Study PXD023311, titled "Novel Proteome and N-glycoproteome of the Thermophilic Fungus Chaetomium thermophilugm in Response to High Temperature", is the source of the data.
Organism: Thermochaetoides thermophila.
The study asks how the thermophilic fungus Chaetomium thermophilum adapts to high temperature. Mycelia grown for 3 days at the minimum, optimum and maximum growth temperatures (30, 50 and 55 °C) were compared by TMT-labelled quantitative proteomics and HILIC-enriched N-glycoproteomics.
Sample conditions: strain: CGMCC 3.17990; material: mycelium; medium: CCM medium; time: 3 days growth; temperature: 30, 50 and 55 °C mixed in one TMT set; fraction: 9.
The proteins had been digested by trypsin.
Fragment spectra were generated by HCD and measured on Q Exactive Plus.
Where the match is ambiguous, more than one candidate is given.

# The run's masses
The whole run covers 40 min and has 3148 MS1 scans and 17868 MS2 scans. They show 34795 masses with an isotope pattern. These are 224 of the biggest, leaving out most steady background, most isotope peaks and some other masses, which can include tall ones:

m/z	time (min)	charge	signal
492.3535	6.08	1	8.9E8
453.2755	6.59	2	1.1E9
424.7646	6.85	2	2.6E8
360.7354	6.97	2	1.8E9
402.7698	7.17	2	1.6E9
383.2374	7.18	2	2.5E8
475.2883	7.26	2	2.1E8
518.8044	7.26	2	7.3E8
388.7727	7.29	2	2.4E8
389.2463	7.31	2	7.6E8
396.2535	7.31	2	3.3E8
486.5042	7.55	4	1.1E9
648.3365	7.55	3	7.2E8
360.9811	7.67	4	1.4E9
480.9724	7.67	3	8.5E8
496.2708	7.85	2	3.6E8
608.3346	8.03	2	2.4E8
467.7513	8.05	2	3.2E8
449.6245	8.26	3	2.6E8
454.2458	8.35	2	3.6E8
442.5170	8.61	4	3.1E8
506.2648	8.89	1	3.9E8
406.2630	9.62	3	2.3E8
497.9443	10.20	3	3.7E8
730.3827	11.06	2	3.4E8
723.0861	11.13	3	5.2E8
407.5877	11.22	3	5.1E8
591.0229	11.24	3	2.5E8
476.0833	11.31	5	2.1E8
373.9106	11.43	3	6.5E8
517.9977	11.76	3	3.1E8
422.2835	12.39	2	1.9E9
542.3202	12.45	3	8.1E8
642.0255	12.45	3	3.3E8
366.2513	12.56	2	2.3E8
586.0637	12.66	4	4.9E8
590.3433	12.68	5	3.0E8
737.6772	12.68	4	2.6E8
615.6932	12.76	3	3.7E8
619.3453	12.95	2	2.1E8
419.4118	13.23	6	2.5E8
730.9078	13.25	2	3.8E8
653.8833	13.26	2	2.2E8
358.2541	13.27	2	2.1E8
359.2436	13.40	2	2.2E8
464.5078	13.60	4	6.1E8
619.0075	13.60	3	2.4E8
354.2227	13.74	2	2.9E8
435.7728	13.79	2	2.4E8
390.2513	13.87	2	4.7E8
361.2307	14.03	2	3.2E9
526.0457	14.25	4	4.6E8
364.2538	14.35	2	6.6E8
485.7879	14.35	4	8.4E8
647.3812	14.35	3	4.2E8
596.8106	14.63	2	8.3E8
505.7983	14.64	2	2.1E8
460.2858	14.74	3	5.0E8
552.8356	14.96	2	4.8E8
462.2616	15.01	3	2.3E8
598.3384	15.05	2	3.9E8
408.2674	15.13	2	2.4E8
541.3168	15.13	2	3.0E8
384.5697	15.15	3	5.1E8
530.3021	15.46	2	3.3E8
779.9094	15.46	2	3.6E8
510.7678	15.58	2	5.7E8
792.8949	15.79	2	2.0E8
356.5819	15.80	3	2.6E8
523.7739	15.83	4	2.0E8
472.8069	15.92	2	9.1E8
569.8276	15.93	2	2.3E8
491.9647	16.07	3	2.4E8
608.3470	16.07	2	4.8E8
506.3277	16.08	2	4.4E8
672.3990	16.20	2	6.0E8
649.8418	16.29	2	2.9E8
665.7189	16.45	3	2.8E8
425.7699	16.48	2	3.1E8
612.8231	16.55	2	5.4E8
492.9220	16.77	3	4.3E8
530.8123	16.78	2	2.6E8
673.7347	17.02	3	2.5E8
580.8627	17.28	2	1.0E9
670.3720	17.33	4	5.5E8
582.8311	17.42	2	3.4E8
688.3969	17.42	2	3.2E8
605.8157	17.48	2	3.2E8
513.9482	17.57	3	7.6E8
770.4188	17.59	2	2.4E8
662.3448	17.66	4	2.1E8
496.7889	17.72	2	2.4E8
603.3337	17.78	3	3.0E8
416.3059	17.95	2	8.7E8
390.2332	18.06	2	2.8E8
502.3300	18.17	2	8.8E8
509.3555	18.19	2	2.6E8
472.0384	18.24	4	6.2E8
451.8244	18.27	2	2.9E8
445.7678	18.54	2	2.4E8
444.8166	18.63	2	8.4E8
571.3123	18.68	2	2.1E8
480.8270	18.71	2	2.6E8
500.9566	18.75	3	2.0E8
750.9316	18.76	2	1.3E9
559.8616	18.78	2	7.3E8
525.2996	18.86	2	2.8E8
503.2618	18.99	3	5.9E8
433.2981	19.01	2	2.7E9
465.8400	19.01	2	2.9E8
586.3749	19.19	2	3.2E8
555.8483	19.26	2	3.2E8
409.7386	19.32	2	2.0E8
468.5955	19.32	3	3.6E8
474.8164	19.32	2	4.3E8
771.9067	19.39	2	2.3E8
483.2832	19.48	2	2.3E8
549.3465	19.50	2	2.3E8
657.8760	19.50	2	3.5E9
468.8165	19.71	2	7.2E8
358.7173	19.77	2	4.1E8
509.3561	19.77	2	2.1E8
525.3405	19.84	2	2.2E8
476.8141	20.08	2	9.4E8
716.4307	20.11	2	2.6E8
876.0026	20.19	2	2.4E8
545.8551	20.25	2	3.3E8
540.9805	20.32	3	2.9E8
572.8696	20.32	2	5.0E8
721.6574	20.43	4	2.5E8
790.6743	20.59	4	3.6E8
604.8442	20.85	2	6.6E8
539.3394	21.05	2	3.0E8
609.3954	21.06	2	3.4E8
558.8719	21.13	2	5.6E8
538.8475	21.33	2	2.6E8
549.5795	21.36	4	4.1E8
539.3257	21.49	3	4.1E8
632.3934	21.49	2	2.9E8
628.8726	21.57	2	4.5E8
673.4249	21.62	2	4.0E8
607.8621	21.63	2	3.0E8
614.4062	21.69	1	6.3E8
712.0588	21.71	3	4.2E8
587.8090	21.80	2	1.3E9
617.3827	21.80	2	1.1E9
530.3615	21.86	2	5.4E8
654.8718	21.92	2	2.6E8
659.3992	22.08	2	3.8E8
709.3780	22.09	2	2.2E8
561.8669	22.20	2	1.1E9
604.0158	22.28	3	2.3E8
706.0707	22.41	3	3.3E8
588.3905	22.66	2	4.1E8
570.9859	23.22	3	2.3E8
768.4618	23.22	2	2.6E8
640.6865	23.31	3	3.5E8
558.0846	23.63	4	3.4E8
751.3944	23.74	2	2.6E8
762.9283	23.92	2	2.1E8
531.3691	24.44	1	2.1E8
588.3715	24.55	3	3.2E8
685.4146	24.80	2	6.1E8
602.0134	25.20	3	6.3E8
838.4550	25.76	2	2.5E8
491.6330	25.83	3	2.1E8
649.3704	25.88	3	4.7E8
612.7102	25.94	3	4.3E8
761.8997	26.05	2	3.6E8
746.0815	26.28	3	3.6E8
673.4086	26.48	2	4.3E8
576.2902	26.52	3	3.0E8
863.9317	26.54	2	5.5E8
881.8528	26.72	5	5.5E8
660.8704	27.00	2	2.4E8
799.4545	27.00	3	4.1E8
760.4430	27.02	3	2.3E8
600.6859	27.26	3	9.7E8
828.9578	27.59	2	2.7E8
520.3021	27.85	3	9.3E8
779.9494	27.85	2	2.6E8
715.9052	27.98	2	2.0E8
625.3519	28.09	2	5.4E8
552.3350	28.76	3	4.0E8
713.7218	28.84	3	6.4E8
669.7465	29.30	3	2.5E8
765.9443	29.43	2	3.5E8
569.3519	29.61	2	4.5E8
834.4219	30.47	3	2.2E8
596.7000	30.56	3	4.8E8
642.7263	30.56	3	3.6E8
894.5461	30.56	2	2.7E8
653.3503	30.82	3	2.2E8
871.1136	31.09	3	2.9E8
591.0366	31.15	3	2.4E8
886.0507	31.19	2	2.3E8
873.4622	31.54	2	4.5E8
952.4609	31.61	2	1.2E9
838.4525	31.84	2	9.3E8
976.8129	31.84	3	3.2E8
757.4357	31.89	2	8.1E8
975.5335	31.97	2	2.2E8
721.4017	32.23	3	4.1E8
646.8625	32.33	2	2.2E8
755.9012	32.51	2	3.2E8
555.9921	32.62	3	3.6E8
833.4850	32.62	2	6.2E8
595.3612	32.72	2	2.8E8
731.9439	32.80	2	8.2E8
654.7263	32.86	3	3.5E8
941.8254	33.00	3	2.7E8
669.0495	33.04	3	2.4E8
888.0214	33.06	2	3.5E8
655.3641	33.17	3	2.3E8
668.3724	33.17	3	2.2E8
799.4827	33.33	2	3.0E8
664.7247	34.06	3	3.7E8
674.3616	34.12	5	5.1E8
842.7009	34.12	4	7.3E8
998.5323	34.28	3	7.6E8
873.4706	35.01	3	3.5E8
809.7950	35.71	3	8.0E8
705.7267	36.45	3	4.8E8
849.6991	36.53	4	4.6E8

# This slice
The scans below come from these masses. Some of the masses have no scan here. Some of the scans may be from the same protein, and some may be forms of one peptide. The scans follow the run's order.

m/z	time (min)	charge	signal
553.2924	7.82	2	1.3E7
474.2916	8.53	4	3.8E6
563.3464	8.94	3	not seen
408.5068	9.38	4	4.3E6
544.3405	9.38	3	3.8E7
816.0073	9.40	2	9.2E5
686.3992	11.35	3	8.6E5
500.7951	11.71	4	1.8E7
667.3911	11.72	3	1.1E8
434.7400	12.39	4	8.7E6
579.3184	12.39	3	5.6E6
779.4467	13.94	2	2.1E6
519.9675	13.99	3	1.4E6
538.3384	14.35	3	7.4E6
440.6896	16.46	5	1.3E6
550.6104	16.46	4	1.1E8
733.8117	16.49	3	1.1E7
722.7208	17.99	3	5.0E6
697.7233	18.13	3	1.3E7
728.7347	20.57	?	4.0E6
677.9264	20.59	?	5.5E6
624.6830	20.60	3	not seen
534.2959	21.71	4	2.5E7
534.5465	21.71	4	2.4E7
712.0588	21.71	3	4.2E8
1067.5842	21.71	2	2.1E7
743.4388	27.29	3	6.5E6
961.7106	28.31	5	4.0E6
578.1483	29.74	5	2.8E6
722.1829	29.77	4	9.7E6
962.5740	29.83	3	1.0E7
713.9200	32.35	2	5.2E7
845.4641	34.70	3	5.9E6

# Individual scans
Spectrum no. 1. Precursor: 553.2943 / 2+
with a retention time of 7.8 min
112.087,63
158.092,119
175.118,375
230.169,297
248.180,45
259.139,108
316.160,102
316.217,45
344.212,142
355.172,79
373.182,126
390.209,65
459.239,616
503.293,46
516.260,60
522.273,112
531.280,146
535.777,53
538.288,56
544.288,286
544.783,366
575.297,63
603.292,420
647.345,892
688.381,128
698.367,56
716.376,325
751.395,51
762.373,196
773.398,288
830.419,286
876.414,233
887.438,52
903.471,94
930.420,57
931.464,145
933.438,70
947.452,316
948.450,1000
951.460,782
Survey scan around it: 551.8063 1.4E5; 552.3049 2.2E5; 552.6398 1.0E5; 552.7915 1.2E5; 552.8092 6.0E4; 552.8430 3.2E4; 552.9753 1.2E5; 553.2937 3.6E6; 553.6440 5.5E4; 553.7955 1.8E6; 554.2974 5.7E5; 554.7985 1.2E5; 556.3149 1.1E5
Matches:
1. (+229.16)-NDGSIGGTR (confidence 99%)
Annotated peaks:
- 175.118: y1
- 390.209: y4
- 503.293: y5
- 647.345: y7
- 762.373: y8
- 344.212: b1
- 459.239: b2
- 516.260: b3
- 603.292: b4
- 716.376: b5
- 773.398: b6
- 830.419: b7
- 931.464: b8
- 158.092: y1-NH3
- 259.139: y2-NH3
- 316.160: y3-NH3
- 373.182: y4-NH3
- 698.367: b5-H2O
- 316.217: a1
- 575.297: a4
- 688.381: a5
- 903.471: a8
- 544.288: parent-H2O++
- 544.783: parent-NH3++
- 112.087: R-NH3 immonium
- 230.169: tag ion

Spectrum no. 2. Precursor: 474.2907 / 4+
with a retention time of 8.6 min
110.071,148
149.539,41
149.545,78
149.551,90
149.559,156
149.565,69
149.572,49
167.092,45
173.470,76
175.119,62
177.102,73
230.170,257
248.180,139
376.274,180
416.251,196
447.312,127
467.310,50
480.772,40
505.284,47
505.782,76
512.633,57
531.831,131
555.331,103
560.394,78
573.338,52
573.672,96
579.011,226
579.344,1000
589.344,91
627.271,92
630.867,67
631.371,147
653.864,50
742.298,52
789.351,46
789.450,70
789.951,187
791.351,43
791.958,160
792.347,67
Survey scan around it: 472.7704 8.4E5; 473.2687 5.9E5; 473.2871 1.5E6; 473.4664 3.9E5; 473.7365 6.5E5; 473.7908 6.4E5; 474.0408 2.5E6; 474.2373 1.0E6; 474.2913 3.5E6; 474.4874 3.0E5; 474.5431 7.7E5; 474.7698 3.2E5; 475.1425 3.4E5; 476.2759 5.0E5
Matches:
1. (+229.16)-K(+229.16)EDEAK(+229.16)EK(+229.16) isolated at M+1 (confidence 99%)
Annotated peaks:
- 376.274: y1
- 467.310: y4++
- 531.831: y5++
- 589.344: y6++
- 653.864: y7++
- 416.251: b3++
- 480.772: b4++
- 230.170: tag ion

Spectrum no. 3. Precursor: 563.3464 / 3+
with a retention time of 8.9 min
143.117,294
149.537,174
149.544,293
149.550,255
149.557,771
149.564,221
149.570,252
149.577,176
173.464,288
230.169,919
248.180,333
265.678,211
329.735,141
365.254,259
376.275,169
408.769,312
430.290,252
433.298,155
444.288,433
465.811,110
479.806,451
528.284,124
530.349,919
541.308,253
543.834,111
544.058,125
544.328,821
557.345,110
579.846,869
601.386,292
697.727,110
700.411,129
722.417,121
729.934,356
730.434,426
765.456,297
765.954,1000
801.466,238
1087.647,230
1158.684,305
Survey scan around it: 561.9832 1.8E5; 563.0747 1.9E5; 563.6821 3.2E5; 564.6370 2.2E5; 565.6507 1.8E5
Matches: no peptide assigned

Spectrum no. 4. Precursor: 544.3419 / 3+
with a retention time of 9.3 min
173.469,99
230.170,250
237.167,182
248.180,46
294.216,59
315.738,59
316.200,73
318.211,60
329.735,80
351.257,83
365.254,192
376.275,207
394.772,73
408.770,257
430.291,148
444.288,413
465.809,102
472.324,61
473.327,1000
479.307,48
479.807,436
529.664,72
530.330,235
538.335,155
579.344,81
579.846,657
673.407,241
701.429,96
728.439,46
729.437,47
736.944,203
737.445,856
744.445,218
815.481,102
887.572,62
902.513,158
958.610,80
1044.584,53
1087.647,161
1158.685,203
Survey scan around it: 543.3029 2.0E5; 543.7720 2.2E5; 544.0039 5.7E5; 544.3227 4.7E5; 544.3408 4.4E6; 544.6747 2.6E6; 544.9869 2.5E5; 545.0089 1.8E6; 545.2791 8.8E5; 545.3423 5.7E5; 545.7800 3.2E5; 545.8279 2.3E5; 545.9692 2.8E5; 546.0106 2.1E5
Matches:
1. (+229.16)-K(+229.16)AASAAEAPK(+229.16) (confidence 99%)
Annotated peaks:
- 376.275: y1
- 473.327: y2
- 237.167: y2++
- 673.407: y4
- 744.445: y5
- 815.481: y6
- 902.513: y7
- 1044.584: y9
- 294.216: b1++
- 329.735: b2++
- 365.254: b3++
- 408.770: b4++
- 887.572: b5
- 444.288: b5++
- 958.610: b6
- 479.807: b6++
- 1087.647: b7
- 1158.685: b8
- 579.846: b8++
- 538.335: parent-H2O+++
- 230.170: tag ion

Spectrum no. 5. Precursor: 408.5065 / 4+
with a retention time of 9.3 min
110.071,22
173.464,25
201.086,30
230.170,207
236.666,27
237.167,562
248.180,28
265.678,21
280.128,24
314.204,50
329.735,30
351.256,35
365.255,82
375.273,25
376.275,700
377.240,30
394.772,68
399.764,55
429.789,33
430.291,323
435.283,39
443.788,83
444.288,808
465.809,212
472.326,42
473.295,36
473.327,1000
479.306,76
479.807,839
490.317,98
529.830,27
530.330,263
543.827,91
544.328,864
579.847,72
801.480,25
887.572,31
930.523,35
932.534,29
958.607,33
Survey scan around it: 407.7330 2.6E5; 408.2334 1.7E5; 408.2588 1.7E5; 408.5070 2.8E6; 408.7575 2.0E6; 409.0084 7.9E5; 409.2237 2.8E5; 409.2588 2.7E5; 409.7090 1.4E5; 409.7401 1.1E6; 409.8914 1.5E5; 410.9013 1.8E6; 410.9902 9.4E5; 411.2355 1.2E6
The same neutral mass as scan 4, at another charge and at about the same time. The peaks in common include that scan's b5, b5++, b6, b6++, b8++, y1, y2 and y2++.
Matches:
1. (+229.16)-K(+229.16)AASAAEAPK(+229.16) (confidence 99%)
Annotated peaks:
- 376.275: y1
- 473.327: y2
- 237.167: y2++
- 329.735: b2++
- 365.255: b3++
- 887.572: b5
- 444.288: b5++
- 958.607: b6
- 479.807: b6++
- 544.328: b7++
- 579.847: b8++
- 399.764: b4-H2O++
- 435.283: b5-H2O++
- 201.086: internal AE
- 230.170: tag ion

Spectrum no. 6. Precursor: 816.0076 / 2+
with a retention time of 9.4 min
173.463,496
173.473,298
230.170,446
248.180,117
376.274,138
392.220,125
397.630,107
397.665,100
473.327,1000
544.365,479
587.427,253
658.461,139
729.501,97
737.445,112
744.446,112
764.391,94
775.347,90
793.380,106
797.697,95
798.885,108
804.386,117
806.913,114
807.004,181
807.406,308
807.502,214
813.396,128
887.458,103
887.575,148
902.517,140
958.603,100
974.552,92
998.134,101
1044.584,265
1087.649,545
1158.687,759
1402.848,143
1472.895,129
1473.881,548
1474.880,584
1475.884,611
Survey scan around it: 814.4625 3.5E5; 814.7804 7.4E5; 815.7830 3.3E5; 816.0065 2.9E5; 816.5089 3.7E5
The same neutral mass as scan 4, in a different charge state and at about the same time. Recurring here: that scan's b6, b7, b8, y1, y2, y5, y7 and y9.
Matches:
1. (+229.16)-K(+229.16)AASAAEAPK(+229.16) (confidence 99%)
Annotated peaks:
- 376.274: y1
- 473.327: y2
- 544.365: y3
- 744.446: y5
- 902.517: y7
- 1044.584: y9
- 587.427: b1
- 658.461: b2
- 729.501: b3
- 887.575: b5
- 958.603: b6
- 1087.649: b7
- 1158.687: b8
- 807.004: parent-H2O++
- 807.502: parent-NH3++
- 230.170: tag ion

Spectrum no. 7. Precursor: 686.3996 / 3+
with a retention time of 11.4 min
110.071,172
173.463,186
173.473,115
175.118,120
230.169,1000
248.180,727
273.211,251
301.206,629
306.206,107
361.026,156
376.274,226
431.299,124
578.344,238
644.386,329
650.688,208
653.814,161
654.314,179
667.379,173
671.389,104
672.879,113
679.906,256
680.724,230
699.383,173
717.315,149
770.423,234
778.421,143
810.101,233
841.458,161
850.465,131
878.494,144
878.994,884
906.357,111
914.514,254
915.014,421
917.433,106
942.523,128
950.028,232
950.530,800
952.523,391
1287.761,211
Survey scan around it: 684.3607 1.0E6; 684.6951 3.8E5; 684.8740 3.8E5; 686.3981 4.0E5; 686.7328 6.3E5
Matches:
1. (+229.16)-APATEAPAEE(+57.02)AK(+229.16)K(+229.16) (confidence 15%)
2. (+229.16)-APATEAPAE(+57.02)EAK(+229.16)K(+229.16) (confidence 15%)
These differ only in where the modification sits.
Annotated peaks (first sequence):
- 376.274: y1
- 1287.761: y7
- 644.386: y7++
- 679.906: y8++
- 878.994: y12++
- 301.206: b1
- 699.383: b5
- 770.423: b6
- 841.458: b12++
- 671.389: y8-NH3++
- 273.211: a1
- 680.724: parent-NH3+++
- 230.169: tag ion

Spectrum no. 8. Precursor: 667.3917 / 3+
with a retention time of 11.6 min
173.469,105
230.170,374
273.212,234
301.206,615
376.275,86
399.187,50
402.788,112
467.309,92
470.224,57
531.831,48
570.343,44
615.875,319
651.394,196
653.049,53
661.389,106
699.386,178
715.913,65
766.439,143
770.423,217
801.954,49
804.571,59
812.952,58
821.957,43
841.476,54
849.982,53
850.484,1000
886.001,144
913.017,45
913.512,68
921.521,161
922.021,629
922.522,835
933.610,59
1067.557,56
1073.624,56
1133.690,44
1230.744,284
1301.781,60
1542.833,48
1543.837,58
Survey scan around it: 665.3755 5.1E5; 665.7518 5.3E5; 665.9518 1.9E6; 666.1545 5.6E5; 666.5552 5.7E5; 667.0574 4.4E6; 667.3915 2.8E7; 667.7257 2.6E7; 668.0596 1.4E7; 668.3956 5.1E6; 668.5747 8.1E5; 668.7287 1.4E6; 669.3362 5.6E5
Matches:
1. (+229.16)-APATEAPAEEAK(+229.16)K(+229.16) (confidence 99%)
Annotated peaks:
- 376.275: y1
- 804.571: y3
- 402.788: y3++
- 933.610: y4
- 467.309: y4++
- 531.831: y5++
- 1133.690: y6
- 1230.744: y7
- 615.875: y7++
- 1301.781: y8
- 651.394: y8++
- 715.913: y9++
- 766.439: y10++
- 801.954: y11++
- 850.484: y12++
- 301.206: b1
- 570.343: b4
- 699.386: b5
- 770.423: b6
- 1067.557: b9
- 812.952: b12++
- 841.476: y12-H2O++
- 273.212: a1
- 661.389: parent-H2O+++
- 399.187: internal PATE
- 470.224: internal PATEA
- 230.170: tag ion

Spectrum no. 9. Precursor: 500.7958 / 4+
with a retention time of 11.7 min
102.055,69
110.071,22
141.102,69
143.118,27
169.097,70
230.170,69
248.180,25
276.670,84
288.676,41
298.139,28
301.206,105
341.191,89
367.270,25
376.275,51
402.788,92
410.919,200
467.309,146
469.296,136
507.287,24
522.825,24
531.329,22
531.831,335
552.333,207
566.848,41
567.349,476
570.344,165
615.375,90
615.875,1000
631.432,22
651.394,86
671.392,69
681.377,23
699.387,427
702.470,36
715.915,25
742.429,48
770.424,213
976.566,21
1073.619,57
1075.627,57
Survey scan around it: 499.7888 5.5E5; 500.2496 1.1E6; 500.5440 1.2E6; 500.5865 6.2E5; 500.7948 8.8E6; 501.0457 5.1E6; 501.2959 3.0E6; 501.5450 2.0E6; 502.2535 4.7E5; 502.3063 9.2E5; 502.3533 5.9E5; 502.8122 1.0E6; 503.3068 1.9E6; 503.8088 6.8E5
The same neutral mass as scan 8, in a different charge state and at about the same time. The peaks in common include that scan's b6, y1, y3++, y4++, y5++, y7++, y8++ and y9++.
Matches:
1. (+229.16)-APATEAPAEEAK(+229.16)K(+229.16) (confidence 99%)
Annotated peaks:
- 376.275: y1
- 367.270: y2++
- 402.788: y3++
- 467.309: y4++
- 531.831: y5++
- 567.349: y6++
- 615.875: y7++
- 410.919: y7+++
- 651.394: y8++
- 715.915: y9++
- 301.206: b1
- 469.296: b3
- 570.344: b4
- 699.387: b5
- 770.424: b6
- 522.825: y5-H2O++
- 552.333: b4-H2O
- 681.377: b5-H2O
- 671.392: a5
- 742.429: a6
- 141.102: internal PA-CO
- 169.097: internal PA
- 298.139: internal EAP
- 102.055: E immonium
- 230.170: tag ion

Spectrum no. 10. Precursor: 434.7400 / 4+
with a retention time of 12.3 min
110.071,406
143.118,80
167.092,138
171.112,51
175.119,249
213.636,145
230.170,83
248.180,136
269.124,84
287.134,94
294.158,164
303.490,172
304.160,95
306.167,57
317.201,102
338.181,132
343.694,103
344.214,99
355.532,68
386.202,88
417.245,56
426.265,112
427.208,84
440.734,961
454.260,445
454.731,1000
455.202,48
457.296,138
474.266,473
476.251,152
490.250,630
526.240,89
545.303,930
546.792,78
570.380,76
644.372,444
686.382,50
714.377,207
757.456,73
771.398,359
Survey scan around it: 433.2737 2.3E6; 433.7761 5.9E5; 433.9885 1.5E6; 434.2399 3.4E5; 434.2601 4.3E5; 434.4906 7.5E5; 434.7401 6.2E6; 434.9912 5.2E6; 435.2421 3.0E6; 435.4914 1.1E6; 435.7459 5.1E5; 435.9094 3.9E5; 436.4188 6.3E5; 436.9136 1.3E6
Matches:
1. (+229.16)-SHPYGHALVAGIER (confidence 99%)
Annotated peaks:
- 175.119: y1
- 304.160: y2
- 417.245: y3
- 474.266: y4
- 545.303: y5
- 644.372: y6
- 757.456: y7
- 317.201: b1
- 454.260: b2
- 714.377: b4
- 771.398: b5
- 386.202: b5++
- 454.731: b6++
- 303.490: b6+++
- 490.250: b7++
- 546.792: b8++
- 287.134: y2-NH3
- 426.265: a2
- 686.382: a4
- 143.118: internal VA-CO
- 171.112: internal VA
- 455.202: internal HPYG
- 526.240: internal PYGHA
- 110.071: H immonium
- 230.170: tag ion

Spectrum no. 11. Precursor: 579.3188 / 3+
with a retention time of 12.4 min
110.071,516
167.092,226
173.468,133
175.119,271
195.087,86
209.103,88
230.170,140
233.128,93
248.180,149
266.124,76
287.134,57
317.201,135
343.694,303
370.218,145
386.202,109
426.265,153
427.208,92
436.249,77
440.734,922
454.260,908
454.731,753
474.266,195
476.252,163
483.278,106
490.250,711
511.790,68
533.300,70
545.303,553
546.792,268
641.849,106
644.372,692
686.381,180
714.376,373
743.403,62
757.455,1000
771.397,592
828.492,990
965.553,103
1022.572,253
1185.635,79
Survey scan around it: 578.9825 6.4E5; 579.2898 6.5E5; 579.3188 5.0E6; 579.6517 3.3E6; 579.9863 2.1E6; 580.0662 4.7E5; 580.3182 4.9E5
Same neutral mass as scan 10, in a different charge state and at about the same time. The peaks in common include scan 10's b6++, b7++, b8++, y1, y4, y5, y6 and y7.
Matches:
1. (+229.16)-SHPYGHALVAGIER (confidence 99%)
Annotated peaks:
- 175.119: y1
- 474.266: y4
- 545.303: y5
- 644.372: y6
- 757.455: y7
- 828.492: y8
- 965.553: y9
- 483.278: y9++
- 1022.572: y10
- 511.790: y10++
- 1185.635: y11
- 641.849: y12++
- 317.201: b1
- 454.260: b2
- 714.376: b4
- 771.397: b5
- 386.202: b5++
- 454.731: b6++
- 490.250: b7++
- 546.792: b8++
- 287.134: y2-NH3
- 436.249: b2-H2O
- 533.300: b3-H2O
- 426.265: a2
- 686.381: a4
- 743.403: a5
- 167.092: internal GH-CO
- 195.087: internal GH
- 209.103: internal HA
- 266.124: internal GHA
- 110.071: H immonium
- 230.170: tag ion

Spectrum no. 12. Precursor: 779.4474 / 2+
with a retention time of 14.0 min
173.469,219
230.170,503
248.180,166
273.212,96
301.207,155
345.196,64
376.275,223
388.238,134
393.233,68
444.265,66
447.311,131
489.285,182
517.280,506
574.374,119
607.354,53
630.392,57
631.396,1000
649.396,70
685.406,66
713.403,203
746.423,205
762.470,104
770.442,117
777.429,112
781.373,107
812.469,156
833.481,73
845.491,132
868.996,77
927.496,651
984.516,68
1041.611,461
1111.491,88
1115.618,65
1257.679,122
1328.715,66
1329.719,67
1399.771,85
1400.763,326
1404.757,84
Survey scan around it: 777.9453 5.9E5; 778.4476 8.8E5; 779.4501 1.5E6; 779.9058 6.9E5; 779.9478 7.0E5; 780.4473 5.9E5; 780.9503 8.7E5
Matches:
1. (+229.16)-ASEPVVDGPTK(+229.16) (confidence 99%)
Annotated peaks:
- 376.275: y1
- 574.374: y3
- 631.396: y4
- 746.423: y5
- 845.491: y6
- 1041.611: y8
- 1257.679: y10
- 301.207: b1
- 388.238: b2
- 517.280: b3
- 713.403: b5
- 812.469: b6
- 927.496: b7
- 984.516: b8
- 273.212: a1
- 489.285: a3
- 685.406: a5
- 770.442: parent-H2O++
- 230.170: tag ion

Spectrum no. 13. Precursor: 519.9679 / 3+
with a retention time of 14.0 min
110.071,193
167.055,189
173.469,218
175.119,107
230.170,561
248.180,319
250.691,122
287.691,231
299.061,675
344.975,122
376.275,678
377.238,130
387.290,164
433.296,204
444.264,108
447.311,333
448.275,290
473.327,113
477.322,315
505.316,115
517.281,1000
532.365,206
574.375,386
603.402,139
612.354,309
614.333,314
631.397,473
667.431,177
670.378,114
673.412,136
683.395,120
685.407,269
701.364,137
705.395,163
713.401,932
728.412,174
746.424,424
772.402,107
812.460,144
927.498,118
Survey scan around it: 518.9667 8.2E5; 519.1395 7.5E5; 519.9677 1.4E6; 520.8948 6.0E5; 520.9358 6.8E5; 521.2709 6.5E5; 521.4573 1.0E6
The same neutral mass as scan 12, at another charge and at about the same time. Shared peaks include that scan's b3, b5, b7, y1, y3, y4 and y5.
Matches:
1. (+229.16)-ASEPVVDGPTK(+229.16) (confidence 99%)
Annotated peaks:
- 376.275: y1
- 477.322: y2
- 574.375: y3
- 287.691: y3++
- 631.397: y4
- 746.424: y5
- 517.281: b3
- 614.333: b4
- 713.401: b5
- 927.498: b7
- 728.412: y5-H2O
- 685.407: a5
- 230.170: tag ion

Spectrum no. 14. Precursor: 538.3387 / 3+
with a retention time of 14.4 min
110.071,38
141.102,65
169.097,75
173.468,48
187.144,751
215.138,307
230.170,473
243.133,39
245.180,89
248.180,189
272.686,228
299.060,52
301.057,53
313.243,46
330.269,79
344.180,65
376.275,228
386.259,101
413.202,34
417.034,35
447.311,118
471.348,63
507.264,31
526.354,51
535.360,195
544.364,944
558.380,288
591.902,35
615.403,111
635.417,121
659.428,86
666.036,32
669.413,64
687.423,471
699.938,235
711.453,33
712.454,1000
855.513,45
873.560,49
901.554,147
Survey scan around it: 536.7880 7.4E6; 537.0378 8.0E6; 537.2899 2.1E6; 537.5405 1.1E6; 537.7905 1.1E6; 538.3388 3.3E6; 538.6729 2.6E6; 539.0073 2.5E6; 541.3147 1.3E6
Matches:
1. TLESLK(+229.16)PAPAK(+229.16) (confidence 99%)
Annotated peaks:
- 376.275: y1
- 447.311: y2
- 544.364: y3
- 272.686: y3++
- 615.403: y4
- 712.454: y5
- 535.360: y6++
- 591.902: y7++
- 635.417: y8++
- 699.938: y9++
- 215.138: b2
- 344.180: b3
- 901.554: b6
- 526.354: y3-H2O
- 413.202: b4-H2O
- 187.144: a2
- 873.560: a6
- 141.102: internal PA-CO
- 169.097: internal PA
- 243.133: internal LE
- 471.348: internal LK(+229.16)
- 558.380: internal SLK(+229.16)
- 687.423: internal ESLK(+229.16)
- 230.170: tag ion

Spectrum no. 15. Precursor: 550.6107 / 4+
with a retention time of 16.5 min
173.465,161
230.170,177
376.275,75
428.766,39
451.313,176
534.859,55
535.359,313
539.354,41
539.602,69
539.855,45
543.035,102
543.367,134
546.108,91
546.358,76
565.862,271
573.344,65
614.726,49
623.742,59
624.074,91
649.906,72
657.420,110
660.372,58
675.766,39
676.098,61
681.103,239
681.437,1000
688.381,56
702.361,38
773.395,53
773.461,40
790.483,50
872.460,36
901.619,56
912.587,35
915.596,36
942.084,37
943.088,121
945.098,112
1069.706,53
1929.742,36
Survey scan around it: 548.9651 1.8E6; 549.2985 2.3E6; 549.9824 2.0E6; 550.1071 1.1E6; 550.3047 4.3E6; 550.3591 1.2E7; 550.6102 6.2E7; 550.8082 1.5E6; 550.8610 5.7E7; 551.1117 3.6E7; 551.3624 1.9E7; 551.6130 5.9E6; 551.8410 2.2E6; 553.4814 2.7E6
Matches:
1. (+229.16)-TLESLK(+229.16)PAPAK(+229.16)K(+229.16) (confidence 99%)
Annotated peaks:
- 376.275: y1
- 901.619: y4
- 451.313: y4++
- 1069.706: y6
- 535.359: y6++
- 543.035: y9+++
- 623.742: y11+++
- 573.344: b3
- 660.372: b4
- 773.461: b5
- 565.862: b6++
- 649.906: b8++
- 912.587: b11++
- 546.108: parent-H2O++++
- 546.358: parent-NH3++++
- 230.170: tag ion
- 543.367: y9+++ 13C
- 624.074: y11+++ 13C

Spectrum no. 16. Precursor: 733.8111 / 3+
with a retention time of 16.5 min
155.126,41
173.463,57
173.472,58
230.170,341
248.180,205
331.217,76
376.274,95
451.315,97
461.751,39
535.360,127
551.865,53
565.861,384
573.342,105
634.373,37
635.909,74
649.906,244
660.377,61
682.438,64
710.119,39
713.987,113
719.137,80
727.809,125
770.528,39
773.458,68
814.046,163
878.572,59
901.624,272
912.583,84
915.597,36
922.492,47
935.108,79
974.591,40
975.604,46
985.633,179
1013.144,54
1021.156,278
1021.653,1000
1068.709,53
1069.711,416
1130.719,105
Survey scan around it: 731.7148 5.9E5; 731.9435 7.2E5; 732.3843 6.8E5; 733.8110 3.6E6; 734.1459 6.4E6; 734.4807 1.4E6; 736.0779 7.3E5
The same neutral mass as scan 15, in a different charge state and at about the same time. Shared peaks include that scan's b6++, b8++, b11++, y1, y4, y4++, y6 and y6++.
Matches:
1. (+229.16)-TLESLK(+229.16)PAPAK(+229.16)K(+229.16) (confidence 99%)
Annotated peaks:
- 376.274: y1
- 901.624: y4
- 451.315: y4++
- 1069.711: y6
- 535.360: y6++
- 713.987: y7++
- 770.528: y8++
- 814.046: y9++
- 878.572: y10++
- 935.108: y11++
- 331.217: b1
- 573.342: b3
- 660.377: b4
- 773.458: b5
- 1130.719: b6
- 565.861: b6++
- 649.906: b8++
- 912.583: b11++
- 727.809: parent-H2O+++
- 230.170: tag ion

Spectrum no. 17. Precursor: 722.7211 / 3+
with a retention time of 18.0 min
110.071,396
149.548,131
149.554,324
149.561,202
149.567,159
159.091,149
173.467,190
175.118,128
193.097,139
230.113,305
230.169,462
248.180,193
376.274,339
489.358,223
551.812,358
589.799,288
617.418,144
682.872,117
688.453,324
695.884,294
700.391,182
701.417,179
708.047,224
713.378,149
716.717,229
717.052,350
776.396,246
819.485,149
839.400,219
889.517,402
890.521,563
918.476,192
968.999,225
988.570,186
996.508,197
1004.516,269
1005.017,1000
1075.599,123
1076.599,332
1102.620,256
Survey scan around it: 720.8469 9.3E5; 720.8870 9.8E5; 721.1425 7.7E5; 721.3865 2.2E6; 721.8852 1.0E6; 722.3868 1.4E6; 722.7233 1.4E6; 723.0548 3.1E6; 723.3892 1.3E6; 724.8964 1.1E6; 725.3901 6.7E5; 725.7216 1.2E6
Matches:
1. (+229.16)-TASTADRDNW(+31.99)VAQLK(+229.16) (confidence 35%)
Annotated peaks:
- 376.274: y1
- 489.358: y2
- 617.418: y3
- 688.453: y4
- 695.884: y9++
- 918.476: y14++
- 776.396: b6
- 839.400: b13++
- 988.570: y6-NH3
- 716.717: parent-H2O+++
- 717.052: parent-NH3+++
- 159.091: W immonium
- 230.169: tag ion

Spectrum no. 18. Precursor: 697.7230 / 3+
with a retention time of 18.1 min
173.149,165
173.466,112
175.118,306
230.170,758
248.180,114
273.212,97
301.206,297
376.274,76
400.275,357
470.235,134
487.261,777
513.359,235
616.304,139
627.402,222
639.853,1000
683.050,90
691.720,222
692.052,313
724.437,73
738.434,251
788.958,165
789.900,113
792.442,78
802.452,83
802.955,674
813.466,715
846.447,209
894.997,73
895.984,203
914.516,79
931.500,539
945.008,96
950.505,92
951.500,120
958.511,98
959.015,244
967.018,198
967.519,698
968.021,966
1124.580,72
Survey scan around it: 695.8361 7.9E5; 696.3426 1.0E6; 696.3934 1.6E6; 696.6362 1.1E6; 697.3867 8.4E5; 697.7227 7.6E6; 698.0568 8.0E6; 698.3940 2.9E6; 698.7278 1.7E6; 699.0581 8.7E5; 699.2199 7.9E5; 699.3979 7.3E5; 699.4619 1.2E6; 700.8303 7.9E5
Matches: none found

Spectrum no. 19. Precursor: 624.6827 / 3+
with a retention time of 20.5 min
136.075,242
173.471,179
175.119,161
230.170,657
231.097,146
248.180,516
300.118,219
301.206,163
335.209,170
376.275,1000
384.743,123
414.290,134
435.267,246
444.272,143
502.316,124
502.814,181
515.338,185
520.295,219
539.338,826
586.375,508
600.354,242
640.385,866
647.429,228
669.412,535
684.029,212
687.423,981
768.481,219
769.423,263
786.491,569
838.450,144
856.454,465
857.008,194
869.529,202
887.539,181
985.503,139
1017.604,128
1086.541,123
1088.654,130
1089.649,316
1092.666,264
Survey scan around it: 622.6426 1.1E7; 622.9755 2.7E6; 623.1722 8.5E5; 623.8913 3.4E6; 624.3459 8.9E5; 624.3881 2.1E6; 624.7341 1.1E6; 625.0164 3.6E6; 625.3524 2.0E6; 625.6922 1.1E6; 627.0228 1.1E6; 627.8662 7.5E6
Matches:
1. (+229.16)-ALTATVTESETYK(+229.16) (confidence 99%)
Annotated peaks:
- 376.275: y1
- 539.338: y2
- 640.385: y3
- 769.423: y4
- 856.454: y5
- 985.503: y6
- 1086.541: y7
- 301.206: b1
- 414.290: b2
- 515.338: b3
- 586.375: b4
- 687.423: b5
- 786.491: b6
- 887.539: b7
- 838.450: y5-H2O
- 669.412: b5-H2O
- 768.481: b6-H2O
- 869.529: b7-H2O
- 231.097: internal TE
- 136.075: Y immonium
- 230.170: tag ion

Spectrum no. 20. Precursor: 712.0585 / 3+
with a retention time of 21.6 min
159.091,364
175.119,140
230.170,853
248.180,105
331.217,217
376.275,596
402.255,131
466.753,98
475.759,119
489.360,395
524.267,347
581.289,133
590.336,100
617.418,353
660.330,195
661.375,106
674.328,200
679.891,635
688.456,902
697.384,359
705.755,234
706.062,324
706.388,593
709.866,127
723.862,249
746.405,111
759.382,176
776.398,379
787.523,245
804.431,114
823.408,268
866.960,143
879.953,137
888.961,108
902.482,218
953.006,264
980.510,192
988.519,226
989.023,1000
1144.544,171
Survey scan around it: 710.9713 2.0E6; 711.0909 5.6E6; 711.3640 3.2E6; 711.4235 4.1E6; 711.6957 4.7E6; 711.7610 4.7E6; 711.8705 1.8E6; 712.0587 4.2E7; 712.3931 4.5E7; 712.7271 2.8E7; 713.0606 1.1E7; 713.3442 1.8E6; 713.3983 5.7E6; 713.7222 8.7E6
Matches:
1. (+229.16)-TASTADRDNWVAQLK(+229.16) (confidence 99%)
Annotated peaks:
- 376.275: y1
- 489.360: y2
- 617.418: y3
- 688.456: y4
- 787.523: y5
- 679.891: y9++
- 866.960: y13++
- 902.482: y14++
- 331.217: b1
- 402.255: b2
- 590.336: b4
- 661.375: b5
- 776.398: b6
- 466.753: b7++
- 524.267: b8++
- 581.289: b9++
- 674.328: b10++
- 723.862: b11++
- 759.382: b12++
- 823.408: b13++
- 879.953: b14++
- 1144.544: b9-NH3
- 706.062: parent-H2O+++
- 706.388: parent-NH3+++
- 159.091: W immonium
- 230.170: tag ion

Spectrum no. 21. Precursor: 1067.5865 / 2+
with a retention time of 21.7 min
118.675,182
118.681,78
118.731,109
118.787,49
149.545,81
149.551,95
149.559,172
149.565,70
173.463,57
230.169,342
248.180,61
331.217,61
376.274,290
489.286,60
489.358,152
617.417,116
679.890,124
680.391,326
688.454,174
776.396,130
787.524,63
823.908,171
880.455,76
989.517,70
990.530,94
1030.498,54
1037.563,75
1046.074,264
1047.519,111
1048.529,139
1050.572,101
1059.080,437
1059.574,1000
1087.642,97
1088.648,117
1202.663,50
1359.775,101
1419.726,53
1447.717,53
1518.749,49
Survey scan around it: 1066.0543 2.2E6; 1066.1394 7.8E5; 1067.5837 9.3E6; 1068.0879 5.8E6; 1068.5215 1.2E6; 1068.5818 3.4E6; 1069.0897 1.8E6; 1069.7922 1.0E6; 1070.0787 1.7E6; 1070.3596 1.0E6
Same neutral mass as scan 20, at another charge and at about the same time. Shared peaks include that scan's b1, b6, y1, y2, y3, y4, y5 and y9++.
Matches:
1. (+229.16)-TASTADRDNWVAQLK(+229.16) (confidence 99%)
Annotated peaks:
- 376.274: y1
- 489.358: y2
- 617.417: y3
- 688.454: y4
- 787.524: y5
- 1087.642: y7
- 1202.663: y8
- 679.890: y9++
- 331.217: b1
- 489.286: b3
- 776.396: b6
- 1047.519: b8
- 1030.498: b8-NH3
- 1059.080: parent-NH3++
- 230.169: tag ion
- 1048.529: b8 13C
- 1059.574: parent-NH3++ 13C
- 1088.648: y7 13C

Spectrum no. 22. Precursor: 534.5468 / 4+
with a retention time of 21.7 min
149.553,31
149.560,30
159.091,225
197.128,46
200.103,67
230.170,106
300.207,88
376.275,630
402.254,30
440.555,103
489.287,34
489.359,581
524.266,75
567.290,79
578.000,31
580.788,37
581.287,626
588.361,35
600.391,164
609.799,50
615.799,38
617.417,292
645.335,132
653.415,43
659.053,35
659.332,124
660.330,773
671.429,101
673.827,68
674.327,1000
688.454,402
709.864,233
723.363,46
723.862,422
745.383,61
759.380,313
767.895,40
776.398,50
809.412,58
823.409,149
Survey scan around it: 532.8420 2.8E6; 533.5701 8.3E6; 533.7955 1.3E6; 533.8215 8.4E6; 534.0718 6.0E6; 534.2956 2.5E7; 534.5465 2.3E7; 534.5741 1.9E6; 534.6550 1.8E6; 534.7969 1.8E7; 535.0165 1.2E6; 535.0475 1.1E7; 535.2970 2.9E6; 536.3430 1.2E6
Matches:
1. (+229.16)-TASTADRDNWVAQLK(+229.16) isolated at M+1 (confidence 99%)
Annotated peaks:
- 376.275: y1
- 489.359: y2
- 617.417: y3
- 688.454: y4
- 402.254: b2
- 489.287: b3
- 776.398: b6
- 524.266: b8++
- 581.287: b9++
- 674.327: b10++
- 723.862: b11++
- 759.380: b12++
- 823.409: b13++
- 600.391: y3-NH3
- 671.429: y4-NH3
- 200.103: internal AQ
- 159.091: W immonium
- 230.170: tag ion

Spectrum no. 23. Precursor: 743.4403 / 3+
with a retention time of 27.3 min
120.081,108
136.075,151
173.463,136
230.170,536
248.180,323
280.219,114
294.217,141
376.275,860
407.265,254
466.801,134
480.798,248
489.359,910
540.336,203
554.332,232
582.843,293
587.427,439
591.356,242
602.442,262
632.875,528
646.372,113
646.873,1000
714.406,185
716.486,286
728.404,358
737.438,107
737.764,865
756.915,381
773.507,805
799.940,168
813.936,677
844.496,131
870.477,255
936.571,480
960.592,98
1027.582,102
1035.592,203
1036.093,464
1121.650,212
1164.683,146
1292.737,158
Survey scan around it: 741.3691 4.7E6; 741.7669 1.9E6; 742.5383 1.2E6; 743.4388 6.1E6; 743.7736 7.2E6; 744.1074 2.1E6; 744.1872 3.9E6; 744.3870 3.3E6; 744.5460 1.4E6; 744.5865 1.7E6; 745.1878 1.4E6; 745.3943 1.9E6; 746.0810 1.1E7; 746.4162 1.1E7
Matches:
1. (+229.16)-K(+229.16)PEFFGQYGNILK(+229.16) (confidence 99%)
Annotated peaks:
- 376.275: y1
- 489.359: y2
- 602.442: y3
- 716.486: y4
- 773.507: y5
- 936.571: y6
- 1121.650: y8
- 587.427: b1
- 294.217: b1++
- 407.265: b3++
- 960.592: b4
- 480.798: b4++
- 554.332: b5++
- 1164.683: b6
- 582.843: b6++
- 1292.737: b7
- 646.873: b7++
- 728.404: b8++
- 756.915: b9++
- 813.936: b10++
- 870.477: b11++
- 737.438: parent-H2O+++
- 737.764: parent-NH3+++
- 120.081: F immonium
- 136.075: Y immonium
- 230.170: tag ion

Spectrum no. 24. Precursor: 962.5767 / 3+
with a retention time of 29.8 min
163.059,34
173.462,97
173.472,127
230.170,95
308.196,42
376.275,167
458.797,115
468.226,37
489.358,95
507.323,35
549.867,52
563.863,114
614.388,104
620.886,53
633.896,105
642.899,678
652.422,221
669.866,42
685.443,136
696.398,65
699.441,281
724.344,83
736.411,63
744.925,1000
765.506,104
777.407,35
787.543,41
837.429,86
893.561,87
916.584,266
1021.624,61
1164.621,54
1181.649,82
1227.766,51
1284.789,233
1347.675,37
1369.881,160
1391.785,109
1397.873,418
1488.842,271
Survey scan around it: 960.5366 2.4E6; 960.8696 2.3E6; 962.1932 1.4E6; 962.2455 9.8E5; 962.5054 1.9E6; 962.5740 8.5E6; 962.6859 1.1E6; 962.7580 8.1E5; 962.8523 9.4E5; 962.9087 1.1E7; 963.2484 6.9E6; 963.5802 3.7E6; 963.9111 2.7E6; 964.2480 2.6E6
Matches:
1. (+229.16)-SK(+229.16)LEPITGIPPLC(+57.02)QQIYLK(+229.16) (confidence 99%)
Annotated peaks:
- 376.275: y1
- 489.358: y2
- 652.422: y3
- 765.506: y4
- 893.561: y5
- 1021.624: y6
- 1181.649: y7
- 1391.785: y9
- 696.398: y9++
- 1488.842: y10
- 744.925: y10++
- 787.543: b3
- 916.584: b4
- 458.797: b4++
- 507.323: b5++
- 563.863: b6++
- 1227.766: b7
- 614.388: b7++
- 1284.789: b8
- 642.899: b8++
- 1397.873: b9
- 699.441: b9++
- 1164.621: y7-NH3
- 736.411: y10-NH3++
- 633.896: b8-H2O++
- 1369.881: a9
- 308.196: internal IPP
- 468.226: internal PPLC(+57.02)
- 724.344: internal PPLC(+57.02)QQ
- 230.170: tag ion

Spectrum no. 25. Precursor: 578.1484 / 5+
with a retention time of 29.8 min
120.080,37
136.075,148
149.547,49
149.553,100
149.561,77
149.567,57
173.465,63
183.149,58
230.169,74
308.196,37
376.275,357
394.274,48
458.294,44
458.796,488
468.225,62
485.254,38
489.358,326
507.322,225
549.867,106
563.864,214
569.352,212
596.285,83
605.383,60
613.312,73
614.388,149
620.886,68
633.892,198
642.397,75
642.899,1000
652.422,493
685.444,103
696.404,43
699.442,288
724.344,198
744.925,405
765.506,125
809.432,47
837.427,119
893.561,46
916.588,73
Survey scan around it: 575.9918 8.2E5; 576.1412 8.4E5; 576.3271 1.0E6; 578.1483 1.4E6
Matches:
1. (+229.16)-SK(+229.16)LEPITGIPPLC(+57.02)QQIYLK(+229.16) isolated at M+1 (confidence 99%)
Annotated peaks:
- 376.275: y1
- 489.358: y2
- 652.422: y3
- 765.506: y4
- 893.561: y5
- 696.404: y9++
- 744.925: y10++
- 394.274: b3++
- 916.588: b4
- 458.796: b4++
- 507.322: b5++
- 563.864: b6++
- 614.388: b7++
- 642.899: b8++
- 699.442: b9++
- 605.383: b7-H2O++
- 633.892: b8-H2O++
- 308.196: internal IPP
- 468.225: internal PPLC(+57.02)
- 596.285: internal PPLC(+57.02)Q
- 724.344: internal PPLC(+57.02)QQ
- 136.075: Y immonium
- 230.169: tag ion

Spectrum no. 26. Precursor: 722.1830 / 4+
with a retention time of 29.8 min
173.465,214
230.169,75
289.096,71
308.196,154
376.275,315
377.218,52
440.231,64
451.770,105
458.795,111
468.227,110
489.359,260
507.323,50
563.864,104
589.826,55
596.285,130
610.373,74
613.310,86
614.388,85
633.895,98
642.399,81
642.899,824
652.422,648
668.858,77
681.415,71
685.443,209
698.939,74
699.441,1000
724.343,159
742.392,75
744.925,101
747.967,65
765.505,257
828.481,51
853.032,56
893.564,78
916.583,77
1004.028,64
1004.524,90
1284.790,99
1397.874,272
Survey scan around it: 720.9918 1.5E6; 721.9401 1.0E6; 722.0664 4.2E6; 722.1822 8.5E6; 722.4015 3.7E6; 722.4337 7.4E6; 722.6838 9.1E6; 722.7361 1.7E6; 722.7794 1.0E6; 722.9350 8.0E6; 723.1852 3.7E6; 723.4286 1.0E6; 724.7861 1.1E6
The same neutral mass as scan 24, at another charge and at about the same time. The peaks in common include that scan's b9, b9++, y1, y2, y3, y4, y5 and y10++.
Matches:
1. (+229.16)-SK(+229.16)LEPITGIPPLC(+57.02)QQIYLK(+229.16) (confidence 99%)
Annotated peaks:
- 376.275: y1
- 489.359: y2
- 652.422: y3
- 765.505: y4
- 893.564: y5
- 744.925: y10++
- 916.583: b4
- 458.795: b4++
- 507.323: b5++
- 563.864: b6++
- 614.388: b7++
- 1284.790: b8
- 642.899: b8++
- 1397.874: b9
- 699.441: b9++
- 747.967: b10++
- 853.032: b12++
- 633.895: b8-H2O++
- 289.096: internal C(+57.02)Q
- 308.196: internal IPP
- 468.227: internal PPLC(+57.02)
- 596.285: internal PPLC(+57.02)Q
- 724.343: internal PPLC(+57.02)QQ
- 230.169: tag ion

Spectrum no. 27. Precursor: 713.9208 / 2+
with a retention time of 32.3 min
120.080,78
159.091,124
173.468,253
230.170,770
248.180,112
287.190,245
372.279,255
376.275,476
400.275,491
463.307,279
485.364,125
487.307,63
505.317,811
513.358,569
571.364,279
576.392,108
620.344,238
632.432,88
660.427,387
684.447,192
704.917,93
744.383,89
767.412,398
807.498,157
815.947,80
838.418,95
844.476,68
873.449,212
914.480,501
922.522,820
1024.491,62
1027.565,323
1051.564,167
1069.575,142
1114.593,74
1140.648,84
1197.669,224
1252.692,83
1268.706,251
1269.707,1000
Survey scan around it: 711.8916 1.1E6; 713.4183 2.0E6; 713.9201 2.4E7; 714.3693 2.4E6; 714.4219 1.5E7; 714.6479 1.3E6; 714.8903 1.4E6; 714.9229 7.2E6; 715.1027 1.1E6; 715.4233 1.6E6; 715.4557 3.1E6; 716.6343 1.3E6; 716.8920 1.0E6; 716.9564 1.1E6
Matches:
1. (+229.16)-GLLFFN(+0.98)EK(+229.16) (confidence 99%)
Annotated peaks:
- 376.275: y1
- 505.317: y2
- 620.344: y3
- 767.412: y4
- 914.480: y5
- 1027.565: y6
- 1140.648: y7
- 287.190: b1
- 400.275: b2
- 513.358: b3
- 660.427: b4
- 807.498: b5
- 922.522: b6
- 1051.564: b7
- 487.307: y2-H2O
- 372.279: a2
- 485.364: a3
- 632.432: a4
- 704.917: parent-H2O++
- 120.080: F immonium
- 230.170: tag ion

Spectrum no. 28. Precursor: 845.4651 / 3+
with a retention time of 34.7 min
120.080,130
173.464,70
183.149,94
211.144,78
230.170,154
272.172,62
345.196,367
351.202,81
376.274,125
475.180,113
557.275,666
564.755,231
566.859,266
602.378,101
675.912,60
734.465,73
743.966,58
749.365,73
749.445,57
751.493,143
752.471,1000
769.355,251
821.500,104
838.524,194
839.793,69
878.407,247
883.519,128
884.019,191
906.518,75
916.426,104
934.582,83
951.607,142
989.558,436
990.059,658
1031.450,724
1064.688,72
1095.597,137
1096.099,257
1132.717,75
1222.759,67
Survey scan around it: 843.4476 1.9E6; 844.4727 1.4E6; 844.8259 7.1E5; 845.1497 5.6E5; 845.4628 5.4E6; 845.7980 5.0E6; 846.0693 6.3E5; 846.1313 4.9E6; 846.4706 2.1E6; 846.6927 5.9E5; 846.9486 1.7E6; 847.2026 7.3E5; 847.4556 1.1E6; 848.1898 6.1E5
Matches:
1. (+229.16)-DPDPDFDPLASALLSPILRPR (confidence 99%)
Annotated peaks:
- 272.172: y2
- 751.493: y6
- 838.524: y7
- 951.607: y8
- 1064.688: y9
- 1222.759: y11
- 752.471: y14++
- 883.519: y16++
- 989.558: y18++
- 1095.597: y20++
- 345.196: b1
- 557.275: b3
- 769.355: b5
- 916.426: b6
- 1031.450: b7
- 734.465: y6-NH3
- 821.500: y7-NH3
- 934.582: y8-NH3
- 839.793: parent-NH3+++
- 183.149: internal PL-CO
- 211.144: internal PL
- 475.180: internal DPDF
- 120.080: F immonium
- 230.170: tag ion
- 884.019: y16++ 13C
- 990.059: y18++ 13C
- 1096.099: y20++ 13C

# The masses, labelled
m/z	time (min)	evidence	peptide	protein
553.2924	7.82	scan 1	(+229.16)-NDGSIGGTR	CAP-Gly domain-containing protein (G0S014)
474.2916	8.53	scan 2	(+229.16)-K(+229.16)EDEAK(+229.16)EK(+229.16) isolated at M+1	Meiotic expression up-regulated protein 6 PH domain-containing protein (G0SHV9)
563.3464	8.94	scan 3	unknown	-
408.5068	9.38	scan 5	(+229.16)-K(+229.16)AASAAEAPK(+229.16)	Meiotic expression up-regulated protein 6 PH domain-containing protein (G0SHV9)
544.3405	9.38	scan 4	(+229.16)-K(+229.16)AASAAEAPK(+229.16)	Meiotic expression up-regulated protein 6 PH domain-containing protein (G0SHV9)
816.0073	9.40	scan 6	(+229.16)-K(+229.16)AASAAEAPK(+229.16)	Meiotic expression up-regulated protein 6 PH domain-containing protein (G0SHV9)
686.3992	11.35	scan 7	(+229.16)-APATEAPAEE(+57.02)AK(+229.16)K(+229.16) (only a guess)	Meiotic expression up-regulated protein 6 PH domain-containing protein (G0SHV9), if the peptide is right
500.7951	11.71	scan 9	(+229.16)-APATEAPAEEAK(+229.16)K(+229.16)	Meiotic expression up-regulated protein 6 PH domain-containing protein (G0SHV9)
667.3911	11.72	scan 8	(+229.16)-APATEAPAEEAK(+229.16)K(+229.16)	Meiotic expression up-regulated protein 6 PH domain-containing protein (G0SHV9)
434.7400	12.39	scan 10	(+229.16)-SHPYGHALVAGIER	60S ribosomal protein L27 (G0RZE9)
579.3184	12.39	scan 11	(+229.16)-SHPYGHALVAGIER	60S ribosomal protein L27 (G0RZE9)
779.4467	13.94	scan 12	(+229.16)-ASEPVVDGPTK(+229.16)	Meiotic expression up-regulated protein 6 PH domain-containing protein (G0SHV9)
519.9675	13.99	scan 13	(+229.16)-ASEPVVDGPTK(+229.16)	Meiotic expression up-regulated protein 6 PH domain-containing protein (G0SHV9)
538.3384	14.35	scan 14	TLESLK(+229.16)PAPAK(+229.16)	Meiotic expression up-regulated protein 6 PH domain-containing protein (G0SHV9)
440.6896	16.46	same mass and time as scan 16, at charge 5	(+229.16)-TLESLK(+229.16)PAPAK(+229.16)K(+229.16)	Meiotic expression up-regulated protein 6 PH domain-containing protein (G0SHV9)
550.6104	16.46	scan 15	(+229.16)-TLESLK(+229.16)PAPAK(+229.16)K(+229.16)	Meiotic expression up-regulated protein 6 PH domain-containing protein (G0SHV9)
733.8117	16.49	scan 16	(+229.16)-TLESLK(+229.16)PAPAK(+229.16)K(+229.16)	Meiotic expression up-regulated protein 6 PH domain-containing protein (G0SHV9)
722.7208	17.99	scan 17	(+229.16)-TASTADRDNW(+31.99)VAQLK(+229.16) (only a guess)	Meiotic expression up-regulated protein 6 PH domain-containing protein (G0SHV9), if the peptide is right
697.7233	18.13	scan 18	unknown	-
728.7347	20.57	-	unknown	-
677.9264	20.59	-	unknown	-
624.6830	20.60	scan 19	(+229.16)-ALTATVTESETYK(+229.16)	Meiotic expression up-regulated protein 6 PH domain-containing protein (G0SHV9)
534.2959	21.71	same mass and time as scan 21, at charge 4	(+229.16)-TASTADRDNWVAQLK(+229.16)	Meiotic expression up-regulated protein 6 PH domain-containing protein (G0SHV9)
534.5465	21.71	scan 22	(+229.16)-TASTADRDNWVAQLK(+229.16) isolated at M+1	Meiotic expression up-regulated protein 6 PH domain-containing protein (G0SHV9)
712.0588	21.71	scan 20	(+229.16)-TASTADRDNWVAQLK(+229.16)	Meiotic expression up-regulated protein 6 PH domain-containing protein (G0SHV9)
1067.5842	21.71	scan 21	(+229.16)-TASTADRDNWVAQLK(+229.16)	Meiotic expression up-regulated protein 6 PH domain-containing protein (G0SHV9)
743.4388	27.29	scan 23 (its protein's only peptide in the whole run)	(+229.16)-K(+229.16)PEFFGQYGNILK(+229.16)	General negative regulator of transcription subunit 4 (G0S8U0) (rests on one peptide)
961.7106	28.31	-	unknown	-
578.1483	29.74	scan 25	(+229.16)-SK(+229.16)LEPITGIPPLC(+57.02)QQIYLK(+229.16) isolated at M+1	CAP-Gly domain-containing protein (G0S014)
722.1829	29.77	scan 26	(+229.16)-SK(+229.16)LEPITGIPPLC(+57.02)QQIYLK(+229.16)	CAP-Gly domain-containing protein (G0S014)
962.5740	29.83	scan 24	(+229.16)-SK(+229.16)LEPITGIPPLC(+57.02)QQIYLK(+229.16)	CAP-Gly domain-containing protein (G0S014)
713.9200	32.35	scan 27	(+229.16)-GLLFFN(+0.98)EK(+229.16)	Meiotic expression up-regulated protein 6 PH domain-containing protein (G0SHV9)
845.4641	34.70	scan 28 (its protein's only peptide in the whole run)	(+229.16)-DPDPDFDPLASALLSPILRPR	Peptide hydrolase (G0SCA3) (rests on one peptide)

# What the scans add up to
- Scans 1, 24, 25 and 26: 2 peptides of CAP-Gly domain-containing protein (CTHT_0008380, G0S014, Chaetomium thermophilum). These scans cover residues 30-48 and 196-204 of its 240 residues.
- Scans 2, 4, 5, 6, 8, 9, 12, 13, 14, 15, 16, 19, 20, 21, 22 and 27: 9 peptides of Meiotic expression up-regulated protein 6 PH domain-containing protein (CTHT_0073550, G0SHV9, Chaetomium thermophilum). These scans cover residues 135-142, 157-167, 181-195, 203-215, 217-228, 232-244, 276-283 and 392-401 of its 578 residues. Scans 7 and 17 may belong here too.